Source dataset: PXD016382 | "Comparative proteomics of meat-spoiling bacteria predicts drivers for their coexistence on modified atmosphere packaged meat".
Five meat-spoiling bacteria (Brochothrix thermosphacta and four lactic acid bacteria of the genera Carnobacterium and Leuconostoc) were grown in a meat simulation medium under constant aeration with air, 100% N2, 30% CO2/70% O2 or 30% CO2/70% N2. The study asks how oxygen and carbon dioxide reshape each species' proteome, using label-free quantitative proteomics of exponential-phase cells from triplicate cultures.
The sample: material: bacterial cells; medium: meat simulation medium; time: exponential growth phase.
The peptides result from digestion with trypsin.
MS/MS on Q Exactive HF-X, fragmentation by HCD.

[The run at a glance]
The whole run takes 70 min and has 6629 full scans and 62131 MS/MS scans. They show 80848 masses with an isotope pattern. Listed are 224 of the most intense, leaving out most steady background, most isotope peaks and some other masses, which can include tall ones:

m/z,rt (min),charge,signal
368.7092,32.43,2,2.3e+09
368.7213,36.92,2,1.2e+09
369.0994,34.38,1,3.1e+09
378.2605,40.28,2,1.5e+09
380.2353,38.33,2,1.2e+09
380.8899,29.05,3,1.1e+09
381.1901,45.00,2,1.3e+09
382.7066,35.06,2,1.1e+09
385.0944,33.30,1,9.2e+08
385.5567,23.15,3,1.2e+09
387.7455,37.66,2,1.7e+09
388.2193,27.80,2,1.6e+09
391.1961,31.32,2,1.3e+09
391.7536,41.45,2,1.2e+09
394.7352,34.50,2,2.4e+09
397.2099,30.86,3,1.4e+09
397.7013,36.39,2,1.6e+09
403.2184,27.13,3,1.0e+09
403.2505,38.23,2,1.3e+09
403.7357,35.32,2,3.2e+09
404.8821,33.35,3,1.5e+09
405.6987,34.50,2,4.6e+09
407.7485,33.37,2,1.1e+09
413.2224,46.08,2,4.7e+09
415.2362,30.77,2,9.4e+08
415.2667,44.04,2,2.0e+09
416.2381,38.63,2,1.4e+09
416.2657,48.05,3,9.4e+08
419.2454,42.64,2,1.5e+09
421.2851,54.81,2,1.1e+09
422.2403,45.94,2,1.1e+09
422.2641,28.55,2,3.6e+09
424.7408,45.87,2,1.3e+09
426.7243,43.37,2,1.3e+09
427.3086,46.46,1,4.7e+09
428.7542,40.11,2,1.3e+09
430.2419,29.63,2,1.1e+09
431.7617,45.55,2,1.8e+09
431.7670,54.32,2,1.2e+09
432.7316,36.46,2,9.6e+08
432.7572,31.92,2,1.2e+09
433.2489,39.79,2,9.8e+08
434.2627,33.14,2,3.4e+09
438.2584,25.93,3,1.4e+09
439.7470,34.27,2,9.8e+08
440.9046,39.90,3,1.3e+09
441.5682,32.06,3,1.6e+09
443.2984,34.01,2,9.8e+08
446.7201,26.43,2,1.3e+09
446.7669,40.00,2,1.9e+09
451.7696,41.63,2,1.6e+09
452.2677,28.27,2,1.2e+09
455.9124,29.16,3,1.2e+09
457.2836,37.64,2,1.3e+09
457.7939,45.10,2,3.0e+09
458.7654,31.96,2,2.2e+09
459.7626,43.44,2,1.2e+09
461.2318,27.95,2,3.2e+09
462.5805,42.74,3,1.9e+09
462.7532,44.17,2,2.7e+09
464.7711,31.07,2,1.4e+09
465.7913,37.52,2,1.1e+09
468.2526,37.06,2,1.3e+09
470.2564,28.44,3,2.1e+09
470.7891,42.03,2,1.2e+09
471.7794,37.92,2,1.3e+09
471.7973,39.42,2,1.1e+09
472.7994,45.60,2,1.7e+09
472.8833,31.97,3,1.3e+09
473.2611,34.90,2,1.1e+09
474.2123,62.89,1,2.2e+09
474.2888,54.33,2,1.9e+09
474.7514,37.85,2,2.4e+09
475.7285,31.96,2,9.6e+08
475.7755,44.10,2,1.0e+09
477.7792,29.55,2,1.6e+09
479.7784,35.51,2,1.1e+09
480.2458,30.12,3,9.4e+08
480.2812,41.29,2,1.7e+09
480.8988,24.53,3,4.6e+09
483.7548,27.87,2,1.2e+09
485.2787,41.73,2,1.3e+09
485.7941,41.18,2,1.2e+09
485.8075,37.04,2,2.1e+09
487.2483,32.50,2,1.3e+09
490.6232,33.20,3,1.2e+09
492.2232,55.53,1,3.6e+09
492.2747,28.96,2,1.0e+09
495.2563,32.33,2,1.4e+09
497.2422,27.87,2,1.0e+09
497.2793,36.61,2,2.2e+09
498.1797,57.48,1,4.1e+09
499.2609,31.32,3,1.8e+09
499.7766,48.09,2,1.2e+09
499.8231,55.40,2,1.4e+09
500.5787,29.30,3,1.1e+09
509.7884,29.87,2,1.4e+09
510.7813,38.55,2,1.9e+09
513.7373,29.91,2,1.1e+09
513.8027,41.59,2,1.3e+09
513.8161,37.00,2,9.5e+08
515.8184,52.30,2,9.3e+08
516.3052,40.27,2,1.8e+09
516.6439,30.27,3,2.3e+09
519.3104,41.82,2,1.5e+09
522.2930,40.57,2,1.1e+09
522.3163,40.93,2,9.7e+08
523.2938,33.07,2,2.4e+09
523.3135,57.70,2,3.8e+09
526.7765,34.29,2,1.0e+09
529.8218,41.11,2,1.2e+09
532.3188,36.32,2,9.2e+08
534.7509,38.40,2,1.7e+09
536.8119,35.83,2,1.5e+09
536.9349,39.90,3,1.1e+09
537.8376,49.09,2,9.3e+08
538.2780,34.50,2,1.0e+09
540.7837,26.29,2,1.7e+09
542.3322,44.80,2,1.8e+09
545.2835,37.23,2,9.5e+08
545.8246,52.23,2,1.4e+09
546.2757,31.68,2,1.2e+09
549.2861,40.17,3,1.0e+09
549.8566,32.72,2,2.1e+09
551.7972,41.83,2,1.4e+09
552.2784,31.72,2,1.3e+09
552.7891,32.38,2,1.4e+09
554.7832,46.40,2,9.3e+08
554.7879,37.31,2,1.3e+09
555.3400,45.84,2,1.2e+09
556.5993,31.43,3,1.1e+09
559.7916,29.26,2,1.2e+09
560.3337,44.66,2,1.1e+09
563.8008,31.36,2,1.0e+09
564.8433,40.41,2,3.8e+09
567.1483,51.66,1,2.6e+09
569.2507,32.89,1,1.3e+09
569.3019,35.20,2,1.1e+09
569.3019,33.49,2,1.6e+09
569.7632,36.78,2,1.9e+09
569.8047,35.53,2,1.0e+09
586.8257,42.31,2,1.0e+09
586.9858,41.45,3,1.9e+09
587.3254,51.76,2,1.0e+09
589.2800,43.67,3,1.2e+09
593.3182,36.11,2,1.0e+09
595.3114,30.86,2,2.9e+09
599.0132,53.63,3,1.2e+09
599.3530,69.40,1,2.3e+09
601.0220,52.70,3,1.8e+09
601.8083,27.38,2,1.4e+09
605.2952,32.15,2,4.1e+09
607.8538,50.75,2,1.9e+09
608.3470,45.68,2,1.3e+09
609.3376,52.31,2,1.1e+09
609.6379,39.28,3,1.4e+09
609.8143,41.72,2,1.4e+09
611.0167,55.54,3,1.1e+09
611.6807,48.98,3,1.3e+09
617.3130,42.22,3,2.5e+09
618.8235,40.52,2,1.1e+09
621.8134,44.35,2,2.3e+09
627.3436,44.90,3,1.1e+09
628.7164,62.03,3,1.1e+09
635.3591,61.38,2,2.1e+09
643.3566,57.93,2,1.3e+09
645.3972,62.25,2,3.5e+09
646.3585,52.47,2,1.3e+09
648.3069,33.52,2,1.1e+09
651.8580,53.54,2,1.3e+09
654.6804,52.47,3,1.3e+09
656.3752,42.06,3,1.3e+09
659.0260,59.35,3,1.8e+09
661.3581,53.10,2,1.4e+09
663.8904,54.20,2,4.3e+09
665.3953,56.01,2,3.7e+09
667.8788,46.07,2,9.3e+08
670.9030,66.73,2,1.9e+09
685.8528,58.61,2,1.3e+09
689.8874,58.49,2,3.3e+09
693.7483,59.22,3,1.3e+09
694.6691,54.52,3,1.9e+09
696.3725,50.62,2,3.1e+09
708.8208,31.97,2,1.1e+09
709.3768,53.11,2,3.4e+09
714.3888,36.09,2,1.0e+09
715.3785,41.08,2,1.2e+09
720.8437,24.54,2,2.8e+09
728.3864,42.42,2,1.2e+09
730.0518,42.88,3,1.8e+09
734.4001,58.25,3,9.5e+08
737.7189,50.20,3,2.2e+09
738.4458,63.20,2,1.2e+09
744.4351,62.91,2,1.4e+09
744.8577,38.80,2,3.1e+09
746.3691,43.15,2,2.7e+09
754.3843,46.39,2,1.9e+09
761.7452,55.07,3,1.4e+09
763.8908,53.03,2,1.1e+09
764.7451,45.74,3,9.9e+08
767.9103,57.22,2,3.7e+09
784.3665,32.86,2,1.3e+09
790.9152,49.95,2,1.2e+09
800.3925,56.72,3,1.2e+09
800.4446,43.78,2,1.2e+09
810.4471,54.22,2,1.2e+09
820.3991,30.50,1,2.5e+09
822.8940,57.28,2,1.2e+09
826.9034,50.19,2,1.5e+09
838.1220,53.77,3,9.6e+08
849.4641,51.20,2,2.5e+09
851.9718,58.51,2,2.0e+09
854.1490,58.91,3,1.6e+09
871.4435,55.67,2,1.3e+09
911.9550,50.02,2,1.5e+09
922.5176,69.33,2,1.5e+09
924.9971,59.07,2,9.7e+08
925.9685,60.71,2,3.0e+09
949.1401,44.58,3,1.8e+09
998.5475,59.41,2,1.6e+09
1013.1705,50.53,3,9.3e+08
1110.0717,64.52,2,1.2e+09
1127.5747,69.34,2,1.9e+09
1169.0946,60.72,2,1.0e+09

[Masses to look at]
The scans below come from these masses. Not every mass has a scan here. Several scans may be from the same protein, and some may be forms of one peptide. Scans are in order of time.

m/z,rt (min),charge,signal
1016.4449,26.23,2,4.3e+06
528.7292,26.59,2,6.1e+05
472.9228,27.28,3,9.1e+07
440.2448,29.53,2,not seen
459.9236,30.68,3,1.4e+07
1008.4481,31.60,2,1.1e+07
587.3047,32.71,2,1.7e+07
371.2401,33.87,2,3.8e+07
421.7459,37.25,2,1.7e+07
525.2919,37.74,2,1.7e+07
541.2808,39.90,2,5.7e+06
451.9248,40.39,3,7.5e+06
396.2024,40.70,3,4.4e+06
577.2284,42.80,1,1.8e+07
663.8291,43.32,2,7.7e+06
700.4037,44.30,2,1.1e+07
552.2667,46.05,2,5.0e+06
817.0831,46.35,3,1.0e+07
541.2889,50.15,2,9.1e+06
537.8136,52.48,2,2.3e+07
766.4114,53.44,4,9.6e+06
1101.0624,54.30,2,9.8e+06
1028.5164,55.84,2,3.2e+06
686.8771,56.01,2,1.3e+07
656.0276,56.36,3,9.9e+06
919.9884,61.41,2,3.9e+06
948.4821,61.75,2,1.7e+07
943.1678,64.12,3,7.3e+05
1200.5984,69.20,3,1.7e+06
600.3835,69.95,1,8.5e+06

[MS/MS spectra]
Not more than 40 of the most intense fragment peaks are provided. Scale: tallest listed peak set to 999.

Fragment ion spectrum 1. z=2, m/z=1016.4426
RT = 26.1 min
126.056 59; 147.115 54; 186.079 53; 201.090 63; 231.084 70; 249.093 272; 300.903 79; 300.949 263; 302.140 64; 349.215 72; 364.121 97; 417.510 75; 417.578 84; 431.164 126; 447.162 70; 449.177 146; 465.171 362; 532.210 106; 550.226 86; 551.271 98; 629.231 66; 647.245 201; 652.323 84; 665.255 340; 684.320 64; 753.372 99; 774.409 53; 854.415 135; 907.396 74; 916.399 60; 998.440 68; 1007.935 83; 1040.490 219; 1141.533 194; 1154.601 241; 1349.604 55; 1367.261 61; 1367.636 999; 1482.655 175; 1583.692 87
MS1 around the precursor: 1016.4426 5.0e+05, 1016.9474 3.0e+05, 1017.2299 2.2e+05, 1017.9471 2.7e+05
ID: AETM[+15.9949]TDPETGETTTSDTTK
Posterior probability: 99%
Not ruled out: none
Protein: Transporter (RAK27_06605, A0AAW9JUR0)
Annotated peaks: 147.115: y1+, 349.215: y3+, 551.271: y5+, 652.323: y6+, 753.372: y7+, 854.415: y8+, 1040.490: y10+, 1141.533: y11+, 1367.636: y13+, 684.320: y13++, 1482.655: y14+, 1583.692: y15+, 916.399: y17++, 201.090: b2+, 302.140: b3+, 449.177: b4+, 550.226: b5+, 665.255: b6+, 1349.604: y13-H2O+, 907.396: y17-H2O++, 431.164: b4-H2O+, 532.210: b5-H2O+, 647.245: b6-H2O+, 1007.935: prec-NH3++, 231.084: int. TM[+15.9949]-H2O, 249.093: int. TM[+15.9949], 364.121: int. M[+15.9949]TD, 465.171: int. TM[+15.9949]TD

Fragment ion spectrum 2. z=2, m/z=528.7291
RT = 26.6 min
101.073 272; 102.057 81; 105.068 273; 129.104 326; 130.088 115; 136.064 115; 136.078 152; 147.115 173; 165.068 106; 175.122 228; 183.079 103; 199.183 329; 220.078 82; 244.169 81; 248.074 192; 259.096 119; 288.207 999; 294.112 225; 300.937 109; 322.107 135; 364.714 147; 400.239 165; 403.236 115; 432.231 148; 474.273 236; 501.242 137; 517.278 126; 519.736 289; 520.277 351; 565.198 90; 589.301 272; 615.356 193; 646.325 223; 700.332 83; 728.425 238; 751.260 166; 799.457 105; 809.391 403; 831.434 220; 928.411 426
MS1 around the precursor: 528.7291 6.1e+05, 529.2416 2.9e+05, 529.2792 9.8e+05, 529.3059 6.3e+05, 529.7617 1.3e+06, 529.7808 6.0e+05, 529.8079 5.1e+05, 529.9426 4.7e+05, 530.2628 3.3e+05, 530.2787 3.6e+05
ID: SC[+57.0215]YEEVNR
Posterior probability: 90%
Not ruled out: none
Protein: histidine kinase (RAK27_07285, A0AAW9JP97)
Annotated peaks: 175.122: y1+, 517.278: y4+, 646.325: y5+, 809.391: y6+, 248.074: b2+, 220.078: a2+, 102.057: Imm-E, 136.078: Imm-Y

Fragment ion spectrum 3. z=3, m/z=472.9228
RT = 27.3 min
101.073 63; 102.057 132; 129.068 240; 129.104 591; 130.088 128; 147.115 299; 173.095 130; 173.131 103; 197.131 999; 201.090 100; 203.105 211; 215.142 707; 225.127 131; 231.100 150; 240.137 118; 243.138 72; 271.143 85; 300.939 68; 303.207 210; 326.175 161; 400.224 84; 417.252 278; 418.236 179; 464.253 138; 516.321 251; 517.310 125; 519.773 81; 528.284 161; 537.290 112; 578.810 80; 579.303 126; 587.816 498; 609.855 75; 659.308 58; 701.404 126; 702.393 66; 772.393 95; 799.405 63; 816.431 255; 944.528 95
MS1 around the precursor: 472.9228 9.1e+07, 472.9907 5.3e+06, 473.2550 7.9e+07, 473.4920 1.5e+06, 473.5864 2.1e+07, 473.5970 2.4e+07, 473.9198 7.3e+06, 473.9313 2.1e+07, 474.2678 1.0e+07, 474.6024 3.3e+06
ID: not identified

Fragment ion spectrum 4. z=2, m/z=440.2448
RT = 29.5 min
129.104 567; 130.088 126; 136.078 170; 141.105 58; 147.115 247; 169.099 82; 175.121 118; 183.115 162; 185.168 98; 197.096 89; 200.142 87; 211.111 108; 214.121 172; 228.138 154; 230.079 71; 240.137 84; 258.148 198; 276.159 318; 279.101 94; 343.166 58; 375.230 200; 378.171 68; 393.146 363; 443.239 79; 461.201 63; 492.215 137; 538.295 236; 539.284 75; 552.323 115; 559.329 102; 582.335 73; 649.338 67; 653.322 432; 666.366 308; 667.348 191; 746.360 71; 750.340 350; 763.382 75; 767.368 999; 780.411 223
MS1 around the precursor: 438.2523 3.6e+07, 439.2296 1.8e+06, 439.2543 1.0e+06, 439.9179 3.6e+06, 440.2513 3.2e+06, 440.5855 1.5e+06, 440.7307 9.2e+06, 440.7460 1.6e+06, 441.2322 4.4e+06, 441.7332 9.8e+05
ID: VNNLYTR
Posterior probability: 85%
Not ruled out: none
Protein: Penicillin-binding transpeptidase domain-containing protein (RAK27_15890, A0AAW9JX02)
Annotated peaks: 175.121: y1+, 552.323: y4+, 666.366: y5+, 780.411: y6+, 214.121: b2+, 649.338: y5-NH3+, 763.382: y6-NH3+, 197.096: b2-NH3+, 136.078: Imm-Y

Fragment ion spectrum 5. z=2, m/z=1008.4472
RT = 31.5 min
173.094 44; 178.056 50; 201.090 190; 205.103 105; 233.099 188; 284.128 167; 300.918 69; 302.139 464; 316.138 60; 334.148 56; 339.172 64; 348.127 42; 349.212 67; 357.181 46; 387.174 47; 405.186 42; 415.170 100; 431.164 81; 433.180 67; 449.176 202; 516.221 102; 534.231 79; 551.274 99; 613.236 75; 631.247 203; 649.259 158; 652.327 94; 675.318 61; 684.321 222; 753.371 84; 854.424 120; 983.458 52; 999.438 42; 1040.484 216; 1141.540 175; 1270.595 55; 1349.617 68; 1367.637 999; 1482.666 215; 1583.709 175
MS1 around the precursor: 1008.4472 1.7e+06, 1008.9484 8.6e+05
Against scan 1, this peptide measures about 15.99 Da lighter. Shared peaks include scan 1's y7+, y8+, y10+, y11+, y13+, y13++, y14+ and y15+. Shifted by that mass: that scan's b4+ to 433.180, b5+ to 534.231, b6+ to 649.259.
ID: AETMTDPETGETTTSDTTK
Posterior probability: 99%
Not ruled out: none
Protein: Transporter (RAK27_06605, A0AAW9JUR0)
Annotated peaks: 349.212: y3+, 551.274: y5+, 652.327: y6+, 753.371: y7+, 854.424: y8+, 983.458: y9+, 1040.484: y10+, 1141.540: y11+, 1270.595: y12+, 1367.637: y13+, 684.321: y13++, 1482.666: y14+, 1583.709: y15+, 201.090: b2+, 302.139: b3+, 433.180: b4+, 534.231: b5+, 649.259: b6+, 1349.617: y13-H2O+, 675.318: y13-H2O++, 284.128: b3-H2O+, 415.170: b4-H2O+, 516.221: b5-H2O+, 631.247: b6-H2O+, 173.094: a2+, 405.186: a4+, 999.438: prec-H2O++, 205.103: int. TM-CO, 233.099: int. TM, 316.138: int. TMT-H2O, 334.148: int. TMT, 348.127: int. MTD, 449.176: int. TMTD

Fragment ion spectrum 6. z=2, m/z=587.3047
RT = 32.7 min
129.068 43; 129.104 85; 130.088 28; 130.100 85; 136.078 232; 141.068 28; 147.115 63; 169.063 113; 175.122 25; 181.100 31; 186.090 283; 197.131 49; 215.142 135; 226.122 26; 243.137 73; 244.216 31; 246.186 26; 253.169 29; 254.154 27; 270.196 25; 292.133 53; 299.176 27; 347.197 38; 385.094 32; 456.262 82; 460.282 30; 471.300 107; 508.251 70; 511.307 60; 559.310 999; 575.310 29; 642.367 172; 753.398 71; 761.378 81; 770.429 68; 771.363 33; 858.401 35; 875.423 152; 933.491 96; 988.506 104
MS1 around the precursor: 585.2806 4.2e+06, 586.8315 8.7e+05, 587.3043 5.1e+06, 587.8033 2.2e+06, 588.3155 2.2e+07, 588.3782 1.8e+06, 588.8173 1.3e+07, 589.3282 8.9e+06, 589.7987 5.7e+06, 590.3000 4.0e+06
ID: GQINGEDLAEK
Posterior probability: 90%
Not ruled out: none
Protein: Penicillin-binding transpeptidase domain-containing protein (RAK27_15890, A0AAW9JX02)
Annotated peaks: 147.115: y1+, 347.197: y3+, 460.282: y4+, 575.310: y5+, 761.378: y7+, 875.423: y8+, 988.506: y9+, 186.090: b2+, 299.176: b3+, 129.104: y1-H2O+, 130.088: y1-NH3+, 858.401: y8-NH3+, 169.063: b2-NH3+

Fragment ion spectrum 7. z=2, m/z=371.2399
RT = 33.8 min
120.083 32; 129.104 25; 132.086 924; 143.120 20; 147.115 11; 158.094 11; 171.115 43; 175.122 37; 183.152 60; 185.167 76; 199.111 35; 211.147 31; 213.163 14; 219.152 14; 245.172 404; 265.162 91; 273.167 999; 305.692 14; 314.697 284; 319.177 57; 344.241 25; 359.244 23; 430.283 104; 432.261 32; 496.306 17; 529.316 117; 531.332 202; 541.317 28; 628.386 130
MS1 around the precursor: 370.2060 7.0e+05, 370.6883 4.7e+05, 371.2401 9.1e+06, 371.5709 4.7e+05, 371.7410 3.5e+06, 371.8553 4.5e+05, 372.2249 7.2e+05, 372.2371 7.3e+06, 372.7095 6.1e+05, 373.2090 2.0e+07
ID: IPTAAIR
Posterior probability: 99%
Not ruled out: none
Protein: Transporter (RAK27_06605, A0AAW9JUR0)
Annotated peaks: 175.122: y1+, 359.244: y3+, 430.283: y4+, 531.332: y5+, 628.386: y6+, 314.697: y6++, 211.147: b2+, 158.094: y1-NH3+, 305.692: y6-H2O++, 183.152: a2+

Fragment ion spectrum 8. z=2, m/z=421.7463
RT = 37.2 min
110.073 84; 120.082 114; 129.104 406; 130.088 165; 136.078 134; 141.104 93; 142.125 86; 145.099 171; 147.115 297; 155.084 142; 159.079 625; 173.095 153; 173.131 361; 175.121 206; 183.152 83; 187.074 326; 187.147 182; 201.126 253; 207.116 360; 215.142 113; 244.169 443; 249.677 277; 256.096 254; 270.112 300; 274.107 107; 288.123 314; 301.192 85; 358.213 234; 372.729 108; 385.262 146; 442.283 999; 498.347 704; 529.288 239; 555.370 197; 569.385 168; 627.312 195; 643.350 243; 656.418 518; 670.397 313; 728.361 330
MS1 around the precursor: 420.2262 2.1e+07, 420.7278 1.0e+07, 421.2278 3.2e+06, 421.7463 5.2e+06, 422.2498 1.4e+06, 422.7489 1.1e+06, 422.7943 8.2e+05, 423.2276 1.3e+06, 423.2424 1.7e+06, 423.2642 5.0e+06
ID: DASAPILR
Posterior probability: 98%
Not ruled out: none
Protein: Transporter (RAK27_06605, A0AAW9JUR0)
Annotated peaks: 175.121: y1+, 498.347: y4+, 249.677: y4++, 569.385: y5+, 656.418: y6+, 187.074: b2+, 274.107: b3+, 256.096: b3-H2O+, 159.079: a2+

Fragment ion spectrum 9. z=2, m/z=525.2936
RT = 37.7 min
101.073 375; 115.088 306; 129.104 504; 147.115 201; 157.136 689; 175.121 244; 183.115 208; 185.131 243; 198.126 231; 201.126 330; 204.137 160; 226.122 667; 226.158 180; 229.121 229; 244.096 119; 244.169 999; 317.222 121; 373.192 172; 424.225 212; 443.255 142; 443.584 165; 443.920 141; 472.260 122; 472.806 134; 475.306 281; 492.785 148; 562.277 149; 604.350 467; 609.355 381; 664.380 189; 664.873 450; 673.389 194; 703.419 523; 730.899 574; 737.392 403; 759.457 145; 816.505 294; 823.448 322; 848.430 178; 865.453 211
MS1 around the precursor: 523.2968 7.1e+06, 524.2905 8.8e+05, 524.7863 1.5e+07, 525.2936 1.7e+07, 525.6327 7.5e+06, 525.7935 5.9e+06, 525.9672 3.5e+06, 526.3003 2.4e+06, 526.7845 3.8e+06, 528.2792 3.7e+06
ID: ALQYQELGK
Posterior probability: 99%
Not ruled out: none
Protein: Penicillin-binding transpeptidase domain-containing protein (RAK27_15890, A0AAW9JX02)
Annotated peaks: 147.115: y1+, 204.137: y2+, 317.222: y3+, 737.392: y6+, 865.453: y7+, 185.131: b2+, 129.104: y1-H2O+, 848.430: y7-NH3+, 424.225: y7-H2O++, 157.136: a2+, 101.073: Imm-Q

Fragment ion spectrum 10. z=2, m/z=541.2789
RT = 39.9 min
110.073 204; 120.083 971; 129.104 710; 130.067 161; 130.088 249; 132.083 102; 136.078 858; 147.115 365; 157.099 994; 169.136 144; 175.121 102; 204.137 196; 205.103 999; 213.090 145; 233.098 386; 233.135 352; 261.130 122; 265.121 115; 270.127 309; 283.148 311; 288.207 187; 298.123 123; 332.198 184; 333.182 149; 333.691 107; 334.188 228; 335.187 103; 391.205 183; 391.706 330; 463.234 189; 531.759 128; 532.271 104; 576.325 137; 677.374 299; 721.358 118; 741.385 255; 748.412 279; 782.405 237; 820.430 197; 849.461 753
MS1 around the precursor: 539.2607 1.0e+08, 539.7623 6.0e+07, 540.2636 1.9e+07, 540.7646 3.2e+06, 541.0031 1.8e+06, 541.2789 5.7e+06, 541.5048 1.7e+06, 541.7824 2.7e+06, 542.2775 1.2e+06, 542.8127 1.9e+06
ID: TMTATLMNAK
Posterior probability: 99%
Not ruled out: none
Protein: Penicillin-binding transpeptidase domain-containing protein (RAK27_15890, A0AAW9JX02)
Annotated peaks: 147.115: y1+, 332.198: y3+, 576.325: y5+, 677.374: y6+, 748.412: y7+, 849.461: y8+, 233.098: b2+, 129.104: y1-H2O+, 130.088: y1-NH3+, 205.103: a2+, 532.271: prec-H2O++

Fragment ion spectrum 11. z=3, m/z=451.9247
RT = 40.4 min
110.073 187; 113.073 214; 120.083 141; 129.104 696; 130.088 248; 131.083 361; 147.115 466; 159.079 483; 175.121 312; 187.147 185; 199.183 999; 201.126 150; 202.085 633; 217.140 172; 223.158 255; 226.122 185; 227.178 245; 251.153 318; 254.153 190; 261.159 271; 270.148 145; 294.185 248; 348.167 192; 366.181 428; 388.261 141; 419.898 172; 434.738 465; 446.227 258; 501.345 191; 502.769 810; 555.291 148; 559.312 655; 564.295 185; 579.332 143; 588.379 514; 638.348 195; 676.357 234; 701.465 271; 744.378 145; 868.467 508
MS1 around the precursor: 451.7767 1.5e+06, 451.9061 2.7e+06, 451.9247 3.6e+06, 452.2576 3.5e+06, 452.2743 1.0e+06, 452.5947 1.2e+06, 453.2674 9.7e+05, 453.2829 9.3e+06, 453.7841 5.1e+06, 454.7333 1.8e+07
ID: LLTGTPGKYEFK
Posterior probability: 90%
Not ruled out: none
Protein: Penicillin-binding transpeptidase domain-containing protein (RAK27_15890, A0AAW9JX02)
Annotated peaks: 147.115: y1+, 294.185: y2+, 868.467: y7+, 434.738: y7++, 564.295: y10++, 227.178: b2+, 129.104: y1-H2O+, 130.088: y1-NH3+, 555.291: y10-H2O++, 199.183: a2+, 120.083: Imm-F

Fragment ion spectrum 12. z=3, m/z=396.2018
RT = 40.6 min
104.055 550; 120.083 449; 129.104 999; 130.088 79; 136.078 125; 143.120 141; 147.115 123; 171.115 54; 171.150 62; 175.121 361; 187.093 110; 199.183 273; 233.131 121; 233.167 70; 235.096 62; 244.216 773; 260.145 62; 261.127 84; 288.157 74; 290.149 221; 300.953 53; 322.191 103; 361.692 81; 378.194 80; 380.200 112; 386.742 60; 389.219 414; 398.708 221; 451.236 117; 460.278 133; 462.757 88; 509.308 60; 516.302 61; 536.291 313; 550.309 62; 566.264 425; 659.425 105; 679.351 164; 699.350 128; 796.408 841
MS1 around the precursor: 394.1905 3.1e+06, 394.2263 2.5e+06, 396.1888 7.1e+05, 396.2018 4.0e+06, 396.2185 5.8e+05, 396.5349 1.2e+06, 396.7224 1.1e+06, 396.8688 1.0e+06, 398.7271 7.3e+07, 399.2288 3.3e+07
ID: MMKPYFVDR
Posterior probability: 99%
Not ruled out: none
Protein: Penicillin-binding transpeptidase domain-containing protein (RAK27_15890, A0AAW9JX02)
Annotated peaks: 175.121: y1+, 290.149: y2+, 389.219: y3+, 536.291: y4+, 699.350: y5+, 796.408: y6+, 398.708: y6++, 462.757: y7++, 187.093: b3-H2O++, 235.096: a2+, 233.131: int. PY-CO, 260.145: int. MK, 261.127: int. PY, 104.055: Imm-M, 120.083: Imm-F, 136.078: Imm-Y

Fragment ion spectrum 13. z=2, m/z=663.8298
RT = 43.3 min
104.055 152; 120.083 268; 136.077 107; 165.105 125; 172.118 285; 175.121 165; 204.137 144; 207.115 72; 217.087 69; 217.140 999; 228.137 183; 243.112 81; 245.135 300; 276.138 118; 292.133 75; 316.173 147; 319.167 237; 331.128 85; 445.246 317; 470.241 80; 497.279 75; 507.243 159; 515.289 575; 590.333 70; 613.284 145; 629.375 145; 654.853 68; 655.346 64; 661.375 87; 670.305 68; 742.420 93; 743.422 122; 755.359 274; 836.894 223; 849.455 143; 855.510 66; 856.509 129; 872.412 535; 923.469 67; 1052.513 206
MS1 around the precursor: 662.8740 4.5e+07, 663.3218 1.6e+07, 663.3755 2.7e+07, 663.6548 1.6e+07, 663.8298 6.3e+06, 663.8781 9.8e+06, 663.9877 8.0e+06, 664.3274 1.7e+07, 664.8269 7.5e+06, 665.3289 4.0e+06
ID: TDNFGYALPNSK
Posterior probability: 90%
Not ruled out: none
Protein: Penicillin-binding transpeptidase domain-containing protein (RAK27_15890, A0AAW9JX02)
Annotated peaks: 445.246: y4+, 849.455: y8+, 613.284: y11++, 331.128: b3+, 120.083: Imm-F, 136.077: Imm-Y

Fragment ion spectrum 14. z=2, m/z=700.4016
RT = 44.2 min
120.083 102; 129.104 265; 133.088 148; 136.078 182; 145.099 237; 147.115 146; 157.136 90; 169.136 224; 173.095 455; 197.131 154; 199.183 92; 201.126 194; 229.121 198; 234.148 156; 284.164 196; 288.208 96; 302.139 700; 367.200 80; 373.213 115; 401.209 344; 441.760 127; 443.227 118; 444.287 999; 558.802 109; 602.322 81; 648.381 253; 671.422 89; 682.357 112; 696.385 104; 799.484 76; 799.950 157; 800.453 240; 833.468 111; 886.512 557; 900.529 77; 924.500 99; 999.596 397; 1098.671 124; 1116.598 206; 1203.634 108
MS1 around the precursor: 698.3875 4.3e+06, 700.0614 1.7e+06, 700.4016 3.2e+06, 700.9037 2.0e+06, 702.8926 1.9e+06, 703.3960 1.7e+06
ID: TAEVISQNIPLSK
Posterior probability: 99%
Not ruled out: none
Protein: Penicillin-binding transpeptidase domain-containing protein (RAK27_15890, A0AAW9JX02)
Annotated peaks: 147.115: y1+, 234.148: y2+, 444.287: y4+, 671.422: y6+, 799.484: y7+, 886.512: y8+, 999.596: y9+, 1098.671: y10+, 173.095: b2+, 302.139: b3+, 401.209: b4+, 129.104: y1-H2O+, 145.099: a2+, 373.213: a4+, 201.126: int. IS, 229.121: int. EV

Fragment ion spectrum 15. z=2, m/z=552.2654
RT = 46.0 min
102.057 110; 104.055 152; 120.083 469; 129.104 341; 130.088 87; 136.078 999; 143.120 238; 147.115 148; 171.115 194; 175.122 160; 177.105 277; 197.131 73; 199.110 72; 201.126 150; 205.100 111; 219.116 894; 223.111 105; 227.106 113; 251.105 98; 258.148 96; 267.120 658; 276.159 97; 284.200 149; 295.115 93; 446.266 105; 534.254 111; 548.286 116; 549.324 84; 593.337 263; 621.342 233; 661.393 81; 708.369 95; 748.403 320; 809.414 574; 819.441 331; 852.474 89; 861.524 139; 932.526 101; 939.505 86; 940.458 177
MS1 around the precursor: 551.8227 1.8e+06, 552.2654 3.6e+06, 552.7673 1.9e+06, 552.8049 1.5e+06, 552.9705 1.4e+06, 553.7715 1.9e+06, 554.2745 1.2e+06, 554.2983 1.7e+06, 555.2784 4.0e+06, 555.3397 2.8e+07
ID: YMTDFGLEK
Posterior probability: 99%
Not ruled out: none
Protein: Penicillin-binding transpeptidase domain-containing protein (RAK27_15890, A0AAW9JX02)
Annotated peaks: 147.115: y1+, 276.159: y2+, 446.266: y4+, 593.337: y5+, 708.369: y6+, 809.414: y7+, 940.458: y8+, 295.115: b2+, 129.104: y1-H2O+, 130.088: y1-NH3+, 258.148: y2-H2O+, 267.120: a2+, 143.120: int. GL-CO, 171.115: int. GL, 177.105: int. FG-CO, 205.100: int. FG, 102.057: Imm-E, 104.055: Imm-M, 120.083: Imm-F, 136.078: Imm-Y

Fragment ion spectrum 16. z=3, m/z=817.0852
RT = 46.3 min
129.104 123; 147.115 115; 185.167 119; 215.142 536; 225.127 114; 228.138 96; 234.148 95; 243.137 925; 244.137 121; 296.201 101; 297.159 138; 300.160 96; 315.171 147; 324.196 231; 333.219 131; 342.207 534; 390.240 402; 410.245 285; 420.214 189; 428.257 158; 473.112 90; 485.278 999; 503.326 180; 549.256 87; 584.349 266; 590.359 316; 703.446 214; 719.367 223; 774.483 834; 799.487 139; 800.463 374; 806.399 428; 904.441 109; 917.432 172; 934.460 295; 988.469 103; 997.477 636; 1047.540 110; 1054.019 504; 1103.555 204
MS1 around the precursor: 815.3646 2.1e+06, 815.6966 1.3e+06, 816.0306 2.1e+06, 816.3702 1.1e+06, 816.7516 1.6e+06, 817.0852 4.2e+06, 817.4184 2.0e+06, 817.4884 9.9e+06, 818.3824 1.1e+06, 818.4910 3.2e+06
ID: ELVLGEEDGKETTIQSGLESADK at M+1
Posterior probability: 99%
Not ruled out: none
Protein: Transporter (RAK27_06605, A0AAW9JUR0)
Annotated peaks: 147.115: y1+, 420.214: y4+, 549.256: y5+, 719.367: y7+, 806.399: y8+, 934.460: y9+, 1047.540: y10+, 904.441: y17++, 997.477: y19++, 1054.019: y20++, 1103.555: y21++, 243.137: b2+, 342.207: b3+, 129.104: y1-H2O+, 315.171: y3-H2O+, 917.432: y9-NH3+, 988.469: y19-H2O++, 225.127: b2-H2O+, 324.196: b3-H2O+, 215.142: a2+, 300.160: int. LGE

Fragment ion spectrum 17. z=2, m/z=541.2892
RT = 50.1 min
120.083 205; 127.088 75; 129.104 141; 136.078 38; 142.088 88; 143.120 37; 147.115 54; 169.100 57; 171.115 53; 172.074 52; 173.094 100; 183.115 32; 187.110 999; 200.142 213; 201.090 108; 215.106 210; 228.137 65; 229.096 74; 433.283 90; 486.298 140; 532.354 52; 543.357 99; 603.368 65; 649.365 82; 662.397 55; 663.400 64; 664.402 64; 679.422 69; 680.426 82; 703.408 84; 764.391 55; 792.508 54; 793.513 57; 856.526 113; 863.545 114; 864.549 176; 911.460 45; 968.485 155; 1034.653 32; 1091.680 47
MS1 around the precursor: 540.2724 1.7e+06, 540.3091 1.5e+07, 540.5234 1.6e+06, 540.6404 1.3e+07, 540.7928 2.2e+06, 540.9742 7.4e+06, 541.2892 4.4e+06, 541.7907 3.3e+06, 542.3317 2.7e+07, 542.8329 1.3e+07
ID: IGFDYPLEK
Posterior probability: 99%
Not ruled out: none
Protein: Penicillin-binding transpeptidase domain-containing protein (RAK27_15890, A0AAW9JX02)
Annotated peaks: 147.115: y1+, 486.298: y4+, 649.365: y5+, 764.391: y6+, 911.460: y7+, 968.485: y8+, 171.115: b2+, 129.104: y1-H2O+, 143.120: a2+, 120.083: Imm-F, 136.078: Imm-Y

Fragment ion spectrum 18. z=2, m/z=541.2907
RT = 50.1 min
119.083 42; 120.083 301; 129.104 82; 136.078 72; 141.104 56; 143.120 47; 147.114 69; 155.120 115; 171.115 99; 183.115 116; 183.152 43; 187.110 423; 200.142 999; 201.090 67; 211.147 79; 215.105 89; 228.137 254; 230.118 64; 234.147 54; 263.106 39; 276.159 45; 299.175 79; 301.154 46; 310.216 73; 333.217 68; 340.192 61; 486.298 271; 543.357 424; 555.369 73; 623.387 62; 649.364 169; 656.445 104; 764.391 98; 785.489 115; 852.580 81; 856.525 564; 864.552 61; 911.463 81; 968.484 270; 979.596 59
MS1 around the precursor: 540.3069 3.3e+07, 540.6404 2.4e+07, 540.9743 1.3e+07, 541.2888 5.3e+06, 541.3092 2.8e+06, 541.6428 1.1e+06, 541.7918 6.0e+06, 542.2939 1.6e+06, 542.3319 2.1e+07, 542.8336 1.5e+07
Same precursor as scan 17 and at about the same time. Shared peaks include that scan's b2+, y1+, y4+, y5+, y6+, y7+ and y8+.
ID: IGFDYPLEK
Posterior probability: 99%
Not ruled out: none
Protein: Penicillin-binding transpeptidase domain-containing protein (RAK27_15890, A0AAW9JX02)
Annotated peaks: 147.114: y1+, 276.159: y2+, 486.298: y4+, 649.364: y5+, 764.391: y6+, 911.463: y7+, 968.484: y8+, 171.115: b2+, 129.104: y1-H2O+, 143.120: a2+, 340.192: int. PLE, 120.083: Imm-F, 136.078: Imm-Y

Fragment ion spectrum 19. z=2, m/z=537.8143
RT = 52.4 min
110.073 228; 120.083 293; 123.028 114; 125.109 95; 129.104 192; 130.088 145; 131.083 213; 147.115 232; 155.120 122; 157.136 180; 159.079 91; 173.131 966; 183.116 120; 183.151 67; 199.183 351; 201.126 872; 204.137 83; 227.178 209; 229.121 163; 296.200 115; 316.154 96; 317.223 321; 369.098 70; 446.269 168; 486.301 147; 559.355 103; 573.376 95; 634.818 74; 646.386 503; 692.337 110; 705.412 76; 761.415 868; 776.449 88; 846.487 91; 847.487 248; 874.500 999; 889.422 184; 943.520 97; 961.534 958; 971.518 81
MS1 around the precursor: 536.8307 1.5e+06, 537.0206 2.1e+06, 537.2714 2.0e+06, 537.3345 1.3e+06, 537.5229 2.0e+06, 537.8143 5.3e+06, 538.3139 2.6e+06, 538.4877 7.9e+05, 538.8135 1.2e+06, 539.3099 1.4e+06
ID: LSLDSLEGIK
Posterior probability: 99%
Not ruled out: none
Protein: Transporter (RAK27_06605, A0AAW9JUR0)
Annotated peaks: 147.115: y1+, 317.223: y3+, 446.269: y4+, 559.355: y5+, 646.386: y6+, 761.415: y7+, 874.500: y8+, 961.534: y9+, 201.126: b2+, 129.104: y1-H2O+, 130.088: y1-NH3+, 943.520: y9-H2O+, 183.116: b2-H2O+, 296.200: b3-H2O+, 173.131: a2+, 229.121: int. LD, 316.154: int. SLD

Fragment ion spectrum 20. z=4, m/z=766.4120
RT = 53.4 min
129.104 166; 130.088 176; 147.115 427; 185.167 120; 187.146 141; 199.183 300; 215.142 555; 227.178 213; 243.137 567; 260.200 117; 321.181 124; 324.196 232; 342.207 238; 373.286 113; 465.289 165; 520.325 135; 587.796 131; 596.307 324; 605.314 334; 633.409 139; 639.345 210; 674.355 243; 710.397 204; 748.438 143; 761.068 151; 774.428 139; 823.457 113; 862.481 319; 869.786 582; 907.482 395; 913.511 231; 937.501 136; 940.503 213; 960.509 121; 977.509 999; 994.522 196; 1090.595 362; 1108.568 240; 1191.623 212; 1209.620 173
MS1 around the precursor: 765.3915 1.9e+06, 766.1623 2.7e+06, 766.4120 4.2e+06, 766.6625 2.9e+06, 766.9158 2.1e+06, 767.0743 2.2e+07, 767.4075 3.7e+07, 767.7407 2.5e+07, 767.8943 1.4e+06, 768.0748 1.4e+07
ID: ELVLGEEDGKETTIQSGLESADKVIVSSK at M+1
Posterior probability: 90%
Not ruled out: none
Protein: Transporter (RAK27_06605, A0AAW9JUR0)
Annotated peaks: 147.115: y1+, 321.181: y3+, 710.397: y14++, 774.428: y15++, 869.786: y25+++, 907.482: y26+++, 940.503: y27+++, 243.137: b2+, 342.207: b3+, 129.104: y1-H2O+, 130.088: y1-NH3+, 324.196: b3-H2O+, 215.142: a2+

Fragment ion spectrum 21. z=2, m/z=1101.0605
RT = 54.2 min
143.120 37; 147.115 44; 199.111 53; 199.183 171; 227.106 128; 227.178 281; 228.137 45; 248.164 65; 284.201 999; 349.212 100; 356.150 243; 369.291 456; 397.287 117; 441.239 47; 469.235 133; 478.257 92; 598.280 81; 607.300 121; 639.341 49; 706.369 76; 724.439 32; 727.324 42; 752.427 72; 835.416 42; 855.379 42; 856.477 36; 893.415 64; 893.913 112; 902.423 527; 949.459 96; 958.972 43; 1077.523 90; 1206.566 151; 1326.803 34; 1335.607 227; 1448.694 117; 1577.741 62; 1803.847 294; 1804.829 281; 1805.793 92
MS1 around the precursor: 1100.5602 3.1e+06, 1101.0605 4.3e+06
ID: LLGLPEEIEEQNEVEETTK at M+1
Posterior probability: 99%
Not ruled out: none
Protein: MaoC/PaaZ C-terminal domain-containing protein (RAK27_15690, A0AAW9KDA4)
Annotated peaks: 147.115: y1+, 248.164: y2+, 349.212: y3+, 478.257: y4+, 607.300: y5+, 706.369: y6+, 835.416: y7+, 949.459: y8+, 1077.523: y9+, 1206.566: y10+, 1335.607: y11+, 1448.694: y12+, 1577.741: y13+, 1803.847: y15+, 902.423: y15++, 958.972: y16++, 227.178: b2+, 284.201: b3+, 397.287: b4+, 752.427: b7+, 893.415: y15-H2O++, 893.913: y15-NH3++, 199.183: a2+, 369.291: a4+, 199.111: int. PE-CO, 227.106: int. PE, 356.150: int. PEE, 469.235: int. LPEE, 598.280: int. PEEIE, 727.324: int. PEEIEE

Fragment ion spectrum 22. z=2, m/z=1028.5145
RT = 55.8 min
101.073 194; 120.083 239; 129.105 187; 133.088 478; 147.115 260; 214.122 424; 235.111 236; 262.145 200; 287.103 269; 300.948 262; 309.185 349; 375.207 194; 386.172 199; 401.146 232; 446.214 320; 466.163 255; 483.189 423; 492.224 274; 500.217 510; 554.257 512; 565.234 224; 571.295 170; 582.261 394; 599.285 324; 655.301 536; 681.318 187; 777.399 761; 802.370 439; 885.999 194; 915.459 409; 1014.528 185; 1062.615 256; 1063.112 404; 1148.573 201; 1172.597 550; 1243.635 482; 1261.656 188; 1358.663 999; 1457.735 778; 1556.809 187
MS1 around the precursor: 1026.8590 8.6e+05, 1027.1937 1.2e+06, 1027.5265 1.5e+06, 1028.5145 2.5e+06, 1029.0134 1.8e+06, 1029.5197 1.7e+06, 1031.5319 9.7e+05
ID: VNNGDVVDAGTVLFTYEDK
Posterior probability: 99%
Not ruled out: none
Protein: Transporter (RAK27_06605, A0AAW9JUR0)
Annotated peaks: 147.115: y1+, 262.145: y2+, 554.257: y4+, 655.301: y5+, 802.370: y6+, 915.459: y7+, 1014.528: y8+, 1172.597: y10+, 1243.635: y11+, 1358.663: y12+, 1457.735: y13+, 1556.809: y14+, 214.122: b2+, 500.217: b5+, 599.285: b6+, 129.105: y1-H2O+, 483.189: b5-NH3+, 582.261: b6-NH3+, 571.295: a6+, 287.103: int. NGD, 386.172: int. NGDV, 401.146: int. NNGD, 120.083: Imm-F

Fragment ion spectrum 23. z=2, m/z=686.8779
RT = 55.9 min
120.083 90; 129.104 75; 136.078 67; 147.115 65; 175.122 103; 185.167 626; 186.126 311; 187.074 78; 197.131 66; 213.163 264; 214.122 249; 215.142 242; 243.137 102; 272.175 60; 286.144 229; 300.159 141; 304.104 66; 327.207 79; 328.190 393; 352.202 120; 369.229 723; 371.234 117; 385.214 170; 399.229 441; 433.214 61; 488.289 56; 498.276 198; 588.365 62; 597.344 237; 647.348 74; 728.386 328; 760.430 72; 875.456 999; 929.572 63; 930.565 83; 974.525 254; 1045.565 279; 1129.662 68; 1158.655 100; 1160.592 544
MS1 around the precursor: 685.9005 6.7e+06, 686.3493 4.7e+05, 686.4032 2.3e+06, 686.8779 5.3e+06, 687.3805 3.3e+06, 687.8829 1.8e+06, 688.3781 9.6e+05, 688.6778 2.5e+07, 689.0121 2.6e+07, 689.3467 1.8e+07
ID: VIDAVFMVEPPR
Posterior probability: 99%
Not ruled out: none
Protein: MaoC/PaaZ C-terminal domain-containing protein (RAK27_15690, A0AAW9KDA4)
Annotated peaks: 175.122: y1+, 272.175: y2+, 369.229: y3+, 498.276: y4+, 597.344: y5+, 728.386: y6+, 875.456: y7+, 974.525: y8+, 1045.565: y9+, 1160.592: y10+, 213.163: b2+, 328.190: b3+, 399.229: b4+, 352.202: y3-NH3+, 185.167: a2+, 371.234: a4+, 187.074: int. DA, 286.144: int. DAV, 300.159: int. IDA, 433.214: int. DAVF, 120.083: Imm-F

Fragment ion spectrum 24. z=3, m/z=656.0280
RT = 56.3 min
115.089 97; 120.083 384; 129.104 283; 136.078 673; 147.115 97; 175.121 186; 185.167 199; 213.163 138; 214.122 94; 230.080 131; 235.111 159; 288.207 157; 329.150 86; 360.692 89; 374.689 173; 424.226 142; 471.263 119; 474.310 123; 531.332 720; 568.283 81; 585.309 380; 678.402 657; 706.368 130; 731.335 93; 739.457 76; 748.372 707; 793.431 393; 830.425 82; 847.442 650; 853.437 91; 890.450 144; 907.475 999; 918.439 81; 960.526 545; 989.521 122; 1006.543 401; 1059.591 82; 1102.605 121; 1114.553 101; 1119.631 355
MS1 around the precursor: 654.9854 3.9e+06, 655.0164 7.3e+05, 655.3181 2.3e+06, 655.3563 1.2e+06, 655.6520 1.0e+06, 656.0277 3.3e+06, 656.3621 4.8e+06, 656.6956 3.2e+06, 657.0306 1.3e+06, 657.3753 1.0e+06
ID: KDGAVNYVLVNDFGSVIR
Posterior probability: 99%
Not ruled out: none
Protein: Transporter (RAK27_06605, A0AAW9JUR0)
Annotated peaks: 175.121: y1+, 288.207: y2+, 474.310: y4+, 531.332: y5+, 678.402: y6+, 793.431: y7+, 907.475: y8+, 1006.543: y9+, 1119.631: y10+, 471.263: b5+, 585.309: b6+, 748.372: b7+, 374.689: b7++, 847.442: b8+, 424.226: b8++, 960.526: b9+, 1059.591: b10+, 890.450: y8-NH3+, 989.521: y9-NH3+, 1102.605: y10-NH3+, 568.283: b6-NH3+, 185.167: int. VL-CO, 213.163: int. VL, 214.122: int. VN, 230.080: int. ND, 329.150: int. VND, 120.083: Imm-F, 136.078: Imm-Y

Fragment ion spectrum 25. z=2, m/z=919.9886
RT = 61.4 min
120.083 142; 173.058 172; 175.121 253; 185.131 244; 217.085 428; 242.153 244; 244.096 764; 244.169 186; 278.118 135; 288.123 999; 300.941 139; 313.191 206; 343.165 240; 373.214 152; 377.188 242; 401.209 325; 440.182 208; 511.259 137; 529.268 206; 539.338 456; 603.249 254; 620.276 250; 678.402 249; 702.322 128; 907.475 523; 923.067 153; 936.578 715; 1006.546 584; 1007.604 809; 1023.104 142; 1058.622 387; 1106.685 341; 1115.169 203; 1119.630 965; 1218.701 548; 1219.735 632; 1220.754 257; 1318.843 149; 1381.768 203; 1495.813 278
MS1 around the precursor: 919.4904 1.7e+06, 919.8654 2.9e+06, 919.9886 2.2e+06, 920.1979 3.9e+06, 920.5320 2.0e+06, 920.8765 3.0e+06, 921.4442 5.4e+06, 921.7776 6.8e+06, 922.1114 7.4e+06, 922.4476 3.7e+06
ID: DGAVNYVLVNDFGSVIR at M+1
Posterior probability: 99%
Not ruled out: none
Protein: Transporter (RAK27_06605, A0AAW9JUR0)
Annotated peaks: 175.121: y1+, 678.402: y6+, 907.475: y8+, 1006.546: y9+, 1119.630: y10+, 1218.701: y11+, 1381.768: y12+, 1495.813: y13+, 173.058: b2+, 244.096: b3+, 343.165: b4+, 620.276: b6+, 440.182: b5-NH3+, 603.249: b6-NH3+, 702.322: b7-NH3+, 278.118: int. NY, 377.188: int. VNY, 120.083: Imm-F

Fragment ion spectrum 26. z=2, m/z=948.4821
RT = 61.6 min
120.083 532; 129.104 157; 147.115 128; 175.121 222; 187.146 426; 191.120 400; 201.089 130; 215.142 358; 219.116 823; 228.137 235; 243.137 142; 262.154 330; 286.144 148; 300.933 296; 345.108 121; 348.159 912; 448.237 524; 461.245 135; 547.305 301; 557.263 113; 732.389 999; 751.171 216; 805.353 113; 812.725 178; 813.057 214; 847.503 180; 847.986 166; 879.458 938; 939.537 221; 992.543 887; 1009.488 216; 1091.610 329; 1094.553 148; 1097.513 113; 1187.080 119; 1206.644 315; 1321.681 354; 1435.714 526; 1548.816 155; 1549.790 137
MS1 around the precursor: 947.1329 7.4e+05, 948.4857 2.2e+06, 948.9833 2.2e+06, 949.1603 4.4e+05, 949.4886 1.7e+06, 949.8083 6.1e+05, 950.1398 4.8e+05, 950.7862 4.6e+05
ID: FAELNDDVLFGQVWSR
Posterior probability: 99%
Not ruled out: none
Protein: Carboxymuconolactone decarboxylase family protein (KIJ12_07095, A0A9Q3SW78, Leuconostoc gasicomitatum)
Annotated peaks: 175.121: y1+, 262.154: y2+, 448.237: y3+, 547.305: y4+, 732.389: y6+, 879.458: y7+, 992.543: y8+, 1091.610: y9+, 1206.644: y10+, 1321.681: y11+, 1435.714: y12+, 219.116: b2+, 348.159: b3+, 461.245: b4+, 805.353: b7+, 191.120: a2+, 201.089: int. AE, 215.142: int. EL-CO, 228.137: int. LN, 243.137: int. EL, 345.108: int. NDD, 120.083: Imm-F

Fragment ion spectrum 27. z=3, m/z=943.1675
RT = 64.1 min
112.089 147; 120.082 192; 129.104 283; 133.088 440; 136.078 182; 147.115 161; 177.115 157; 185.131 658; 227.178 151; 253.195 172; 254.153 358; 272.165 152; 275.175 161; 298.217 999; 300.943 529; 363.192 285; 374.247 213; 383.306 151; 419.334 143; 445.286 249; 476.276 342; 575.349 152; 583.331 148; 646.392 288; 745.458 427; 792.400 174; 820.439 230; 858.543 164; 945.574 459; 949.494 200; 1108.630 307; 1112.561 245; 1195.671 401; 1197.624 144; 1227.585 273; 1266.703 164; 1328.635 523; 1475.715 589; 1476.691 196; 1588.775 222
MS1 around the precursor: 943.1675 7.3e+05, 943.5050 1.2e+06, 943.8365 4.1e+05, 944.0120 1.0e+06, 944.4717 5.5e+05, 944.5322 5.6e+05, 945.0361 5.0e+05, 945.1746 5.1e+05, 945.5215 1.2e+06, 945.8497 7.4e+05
ID: GTIYDIDGKPIAMDAASYSLVAVLTDK
Posterior probability: 90%
Not ruled out: none
Protein: Penicillin-binding transpeptidase domain-containing protein (RAK27_15890, A0AAW9JX02)
Annotated peaks: 147.115: y1+, 363.192: y3+, 476.276: y4+, 575.349: y5+, 646.392: y6+, 745.458: y7+, 858.543: y8+, 945.574: y9+, 1108.630: y10+, 1195.671: y11+, 1266.703: y12+, 792.400: y15++, 272.165: b3+, 129.104: y1-H2O+, 254.153: b3-H2O+, 136.078: Imm-Y

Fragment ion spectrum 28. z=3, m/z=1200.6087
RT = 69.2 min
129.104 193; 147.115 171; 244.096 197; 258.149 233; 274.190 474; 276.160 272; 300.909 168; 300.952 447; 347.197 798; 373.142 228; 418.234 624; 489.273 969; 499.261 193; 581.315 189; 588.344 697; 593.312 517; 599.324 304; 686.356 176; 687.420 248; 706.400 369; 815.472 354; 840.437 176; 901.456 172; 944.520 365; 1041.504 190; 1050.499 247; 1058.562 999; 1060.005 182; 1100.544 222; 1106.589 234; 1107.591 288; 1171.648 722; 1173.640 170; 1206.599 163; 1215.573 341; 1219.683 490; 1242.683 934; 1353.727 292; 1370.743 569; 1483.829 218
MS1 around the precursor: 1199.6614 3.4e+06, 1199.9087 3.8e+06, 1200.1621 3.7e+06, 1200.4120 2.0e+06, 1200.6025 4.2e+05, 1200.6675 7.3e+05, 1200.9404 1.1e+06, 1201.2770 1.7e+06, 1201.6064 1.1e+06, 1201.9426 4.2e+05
ID: EKNNISSQAQDTIDSIDQEIQALNEQVVAAAEK
Posterior probability: 99%
Not ruled out: none
Protein: Transporter (RAK27_06605, A0AAW9JUR0)
Annotated peaks: 147.115: y1+, 276.160: y2+, 347.197: y3+, 418.234: y4+, 489.273: y5+, 588.344: y6+, 687.420: y7+, 815.472: y8+, 944.520: y9+, 1058.562: y10+, 1171.648: y11+, 1242.683: y12+, 1370.743: y13+, 1483.829: y14+, 258.149: b2+, 599.324: b5+, 686.356: b6+, 901.456: b8+, 1100.544: b10+, 1215.573: b11+, 129.104: y1-H2O+, 1353.727: y13-NH3+, 581.315: b5-H2O+, 1050.499: b19-NH3++, 244.096: int. QD, 373.142: int. DQE, 499.261: int. QEIQ

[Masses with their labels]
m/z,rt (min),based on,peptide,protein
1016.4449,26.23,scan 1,AETM[+15.9949]TDPETGETTTSDTTK,Transporter (A0AAW9JUR0)
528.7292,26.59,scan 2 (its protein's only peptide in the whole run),SC[+57.0215]YEEVNR,histidine kinase (A0AAW9JP97) (rests on one peptide)
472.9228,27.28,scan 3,unknown,-
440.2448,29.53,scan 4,VNNLYTR,Penicillin-binding transpeptidase domain-containing protein (A0AAW9JX02)
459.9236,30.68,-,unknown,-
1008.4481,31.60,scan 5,AETMTDPETGETTTSDTTK,Transporter (A0AAW9JUR0)
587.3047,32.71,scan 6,GQINGEDLAEK,Penicillin-binding transpeptidase domain-containing protein (A0AAW9JX02)
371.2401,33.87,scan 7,IPTAAIR,Transporter (A0AAW9JUR0)
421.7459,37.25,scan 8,DASAPILR,Transporter (A0AAW9JUR0)
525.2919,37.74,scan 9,ALQYQELGK,Penicillin-binding transpeptidase domain-containing protein (A0AAW9JX02)
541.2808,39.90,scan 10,TMTATLMNAK,Penicillin-binding transpeptidase domain-containing protein (A0AAW9JX02)
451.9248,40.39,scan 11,LLTGTPGKYEFK,Penicillin-binding transpeptidase domain-containing protein (A0AAW9JX02)
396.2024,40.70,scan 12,MMKPYFVDR,Penicillin-binding transpeptidase domain-containing protein (A0AAW9JX02)
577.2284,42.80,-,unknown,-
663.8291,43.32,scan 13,TDNFGYALPNSK,Penicillin-binding transpeptidase domain-containing protein (A0AAW9JX02)
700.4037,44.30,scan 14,TAEVISQNIPLSK,Penicillin-binding transpeptidase domain-containing protein (A0AAW9JX02)
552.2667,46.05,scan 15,YMTDFGLEK,Penicillin-binding transpeptidase domain-containing protein (A0AAW9JX02)
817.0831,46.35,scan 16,ELVLGEEDGKETTIQSGLESADK at M+1,Transporter (A0AAW9JUR0)
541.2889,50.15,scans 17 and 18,IGFDYPLEK,Penicillin-binding transpeptidase domain-containing protein (A0AAW9JX02)
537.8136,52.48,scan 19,LSLDSLEGIK,Transporter (A0AAW9JUR0)
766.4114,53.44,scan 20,ELVLGEEDGKETTIQSGLESADKVIVSSK at M+1,Transporter (A0AAW9JUR0)
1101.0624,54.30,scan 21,LLGLPEEIEEQNEVEETTK at M+1,MaoC/PaaZ C-terminal domain-containing protein (A0AAW9KDA4)
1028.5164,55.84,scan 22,VNNGDVVDAGTVLFTYEDK,Transporter (A0AAW9JUR0)
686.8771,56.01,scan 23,VIDAVFMVEPPR,MaoC/PaaZ C-terminal domain-containing protein (A0AAW9KDA4)
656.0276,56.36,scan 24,KDGAVNYVLVNDFGSVIR,Transporter (A0AAW9JUR0)
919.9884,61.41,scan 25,DGAVNYVLVNDFGSVIR at M+1,Transporter (A0AAW9JUR0)
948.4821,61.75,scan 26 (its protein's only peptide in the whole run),FAELNDDVLFGQVWSR,Carboxymuconolactone decarboxylase family protein (A0A9Q3SW78) (rests on one peptide)
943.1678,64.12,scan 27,GTIYDIDGKPIAMDAASYSLVAVLTDK,Penicillin-binding transpeptidase domain-containing protein (A0AAW9JX02)
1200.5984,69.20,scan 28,EKNNISSQAQDTIDSIDQEIQALNEQVVAAAEK,Transporter (A0AAW9JUR0)
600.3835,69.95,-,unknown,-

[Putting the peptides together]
- Scans 1, 5, 7, 8, 16, 19, 20, 22, 24, 25 and 28: 10 peptides of Transporter (RAK27_06605, A0AAW9JUR0). These scans cover residues 80-98, 134-185, 205-212, 288-297, 315-339 and 341-369 of its 398 residues.
- Scans 4, 6, 9, 10, 11, 12, 13, 14, 15, 17, 18 and 27: 11 peptides of Penicillin-binding transpeptidase domain-containing protein (RAK27_15890, A0AAW9JX02). These scans cover residues 40-57, 66-92, 108-120, 220-243, 282-291, 404-412, 426-434, 463-471 and 597-605 of its 729 residues.
- Scans 21 and 23: 2 peptides of MaoC/PaaZ C-terminal domain-containing protein (RAK27_15690, A0AAW9KDA4). These scans cover residues 133-163 of its 163 residues.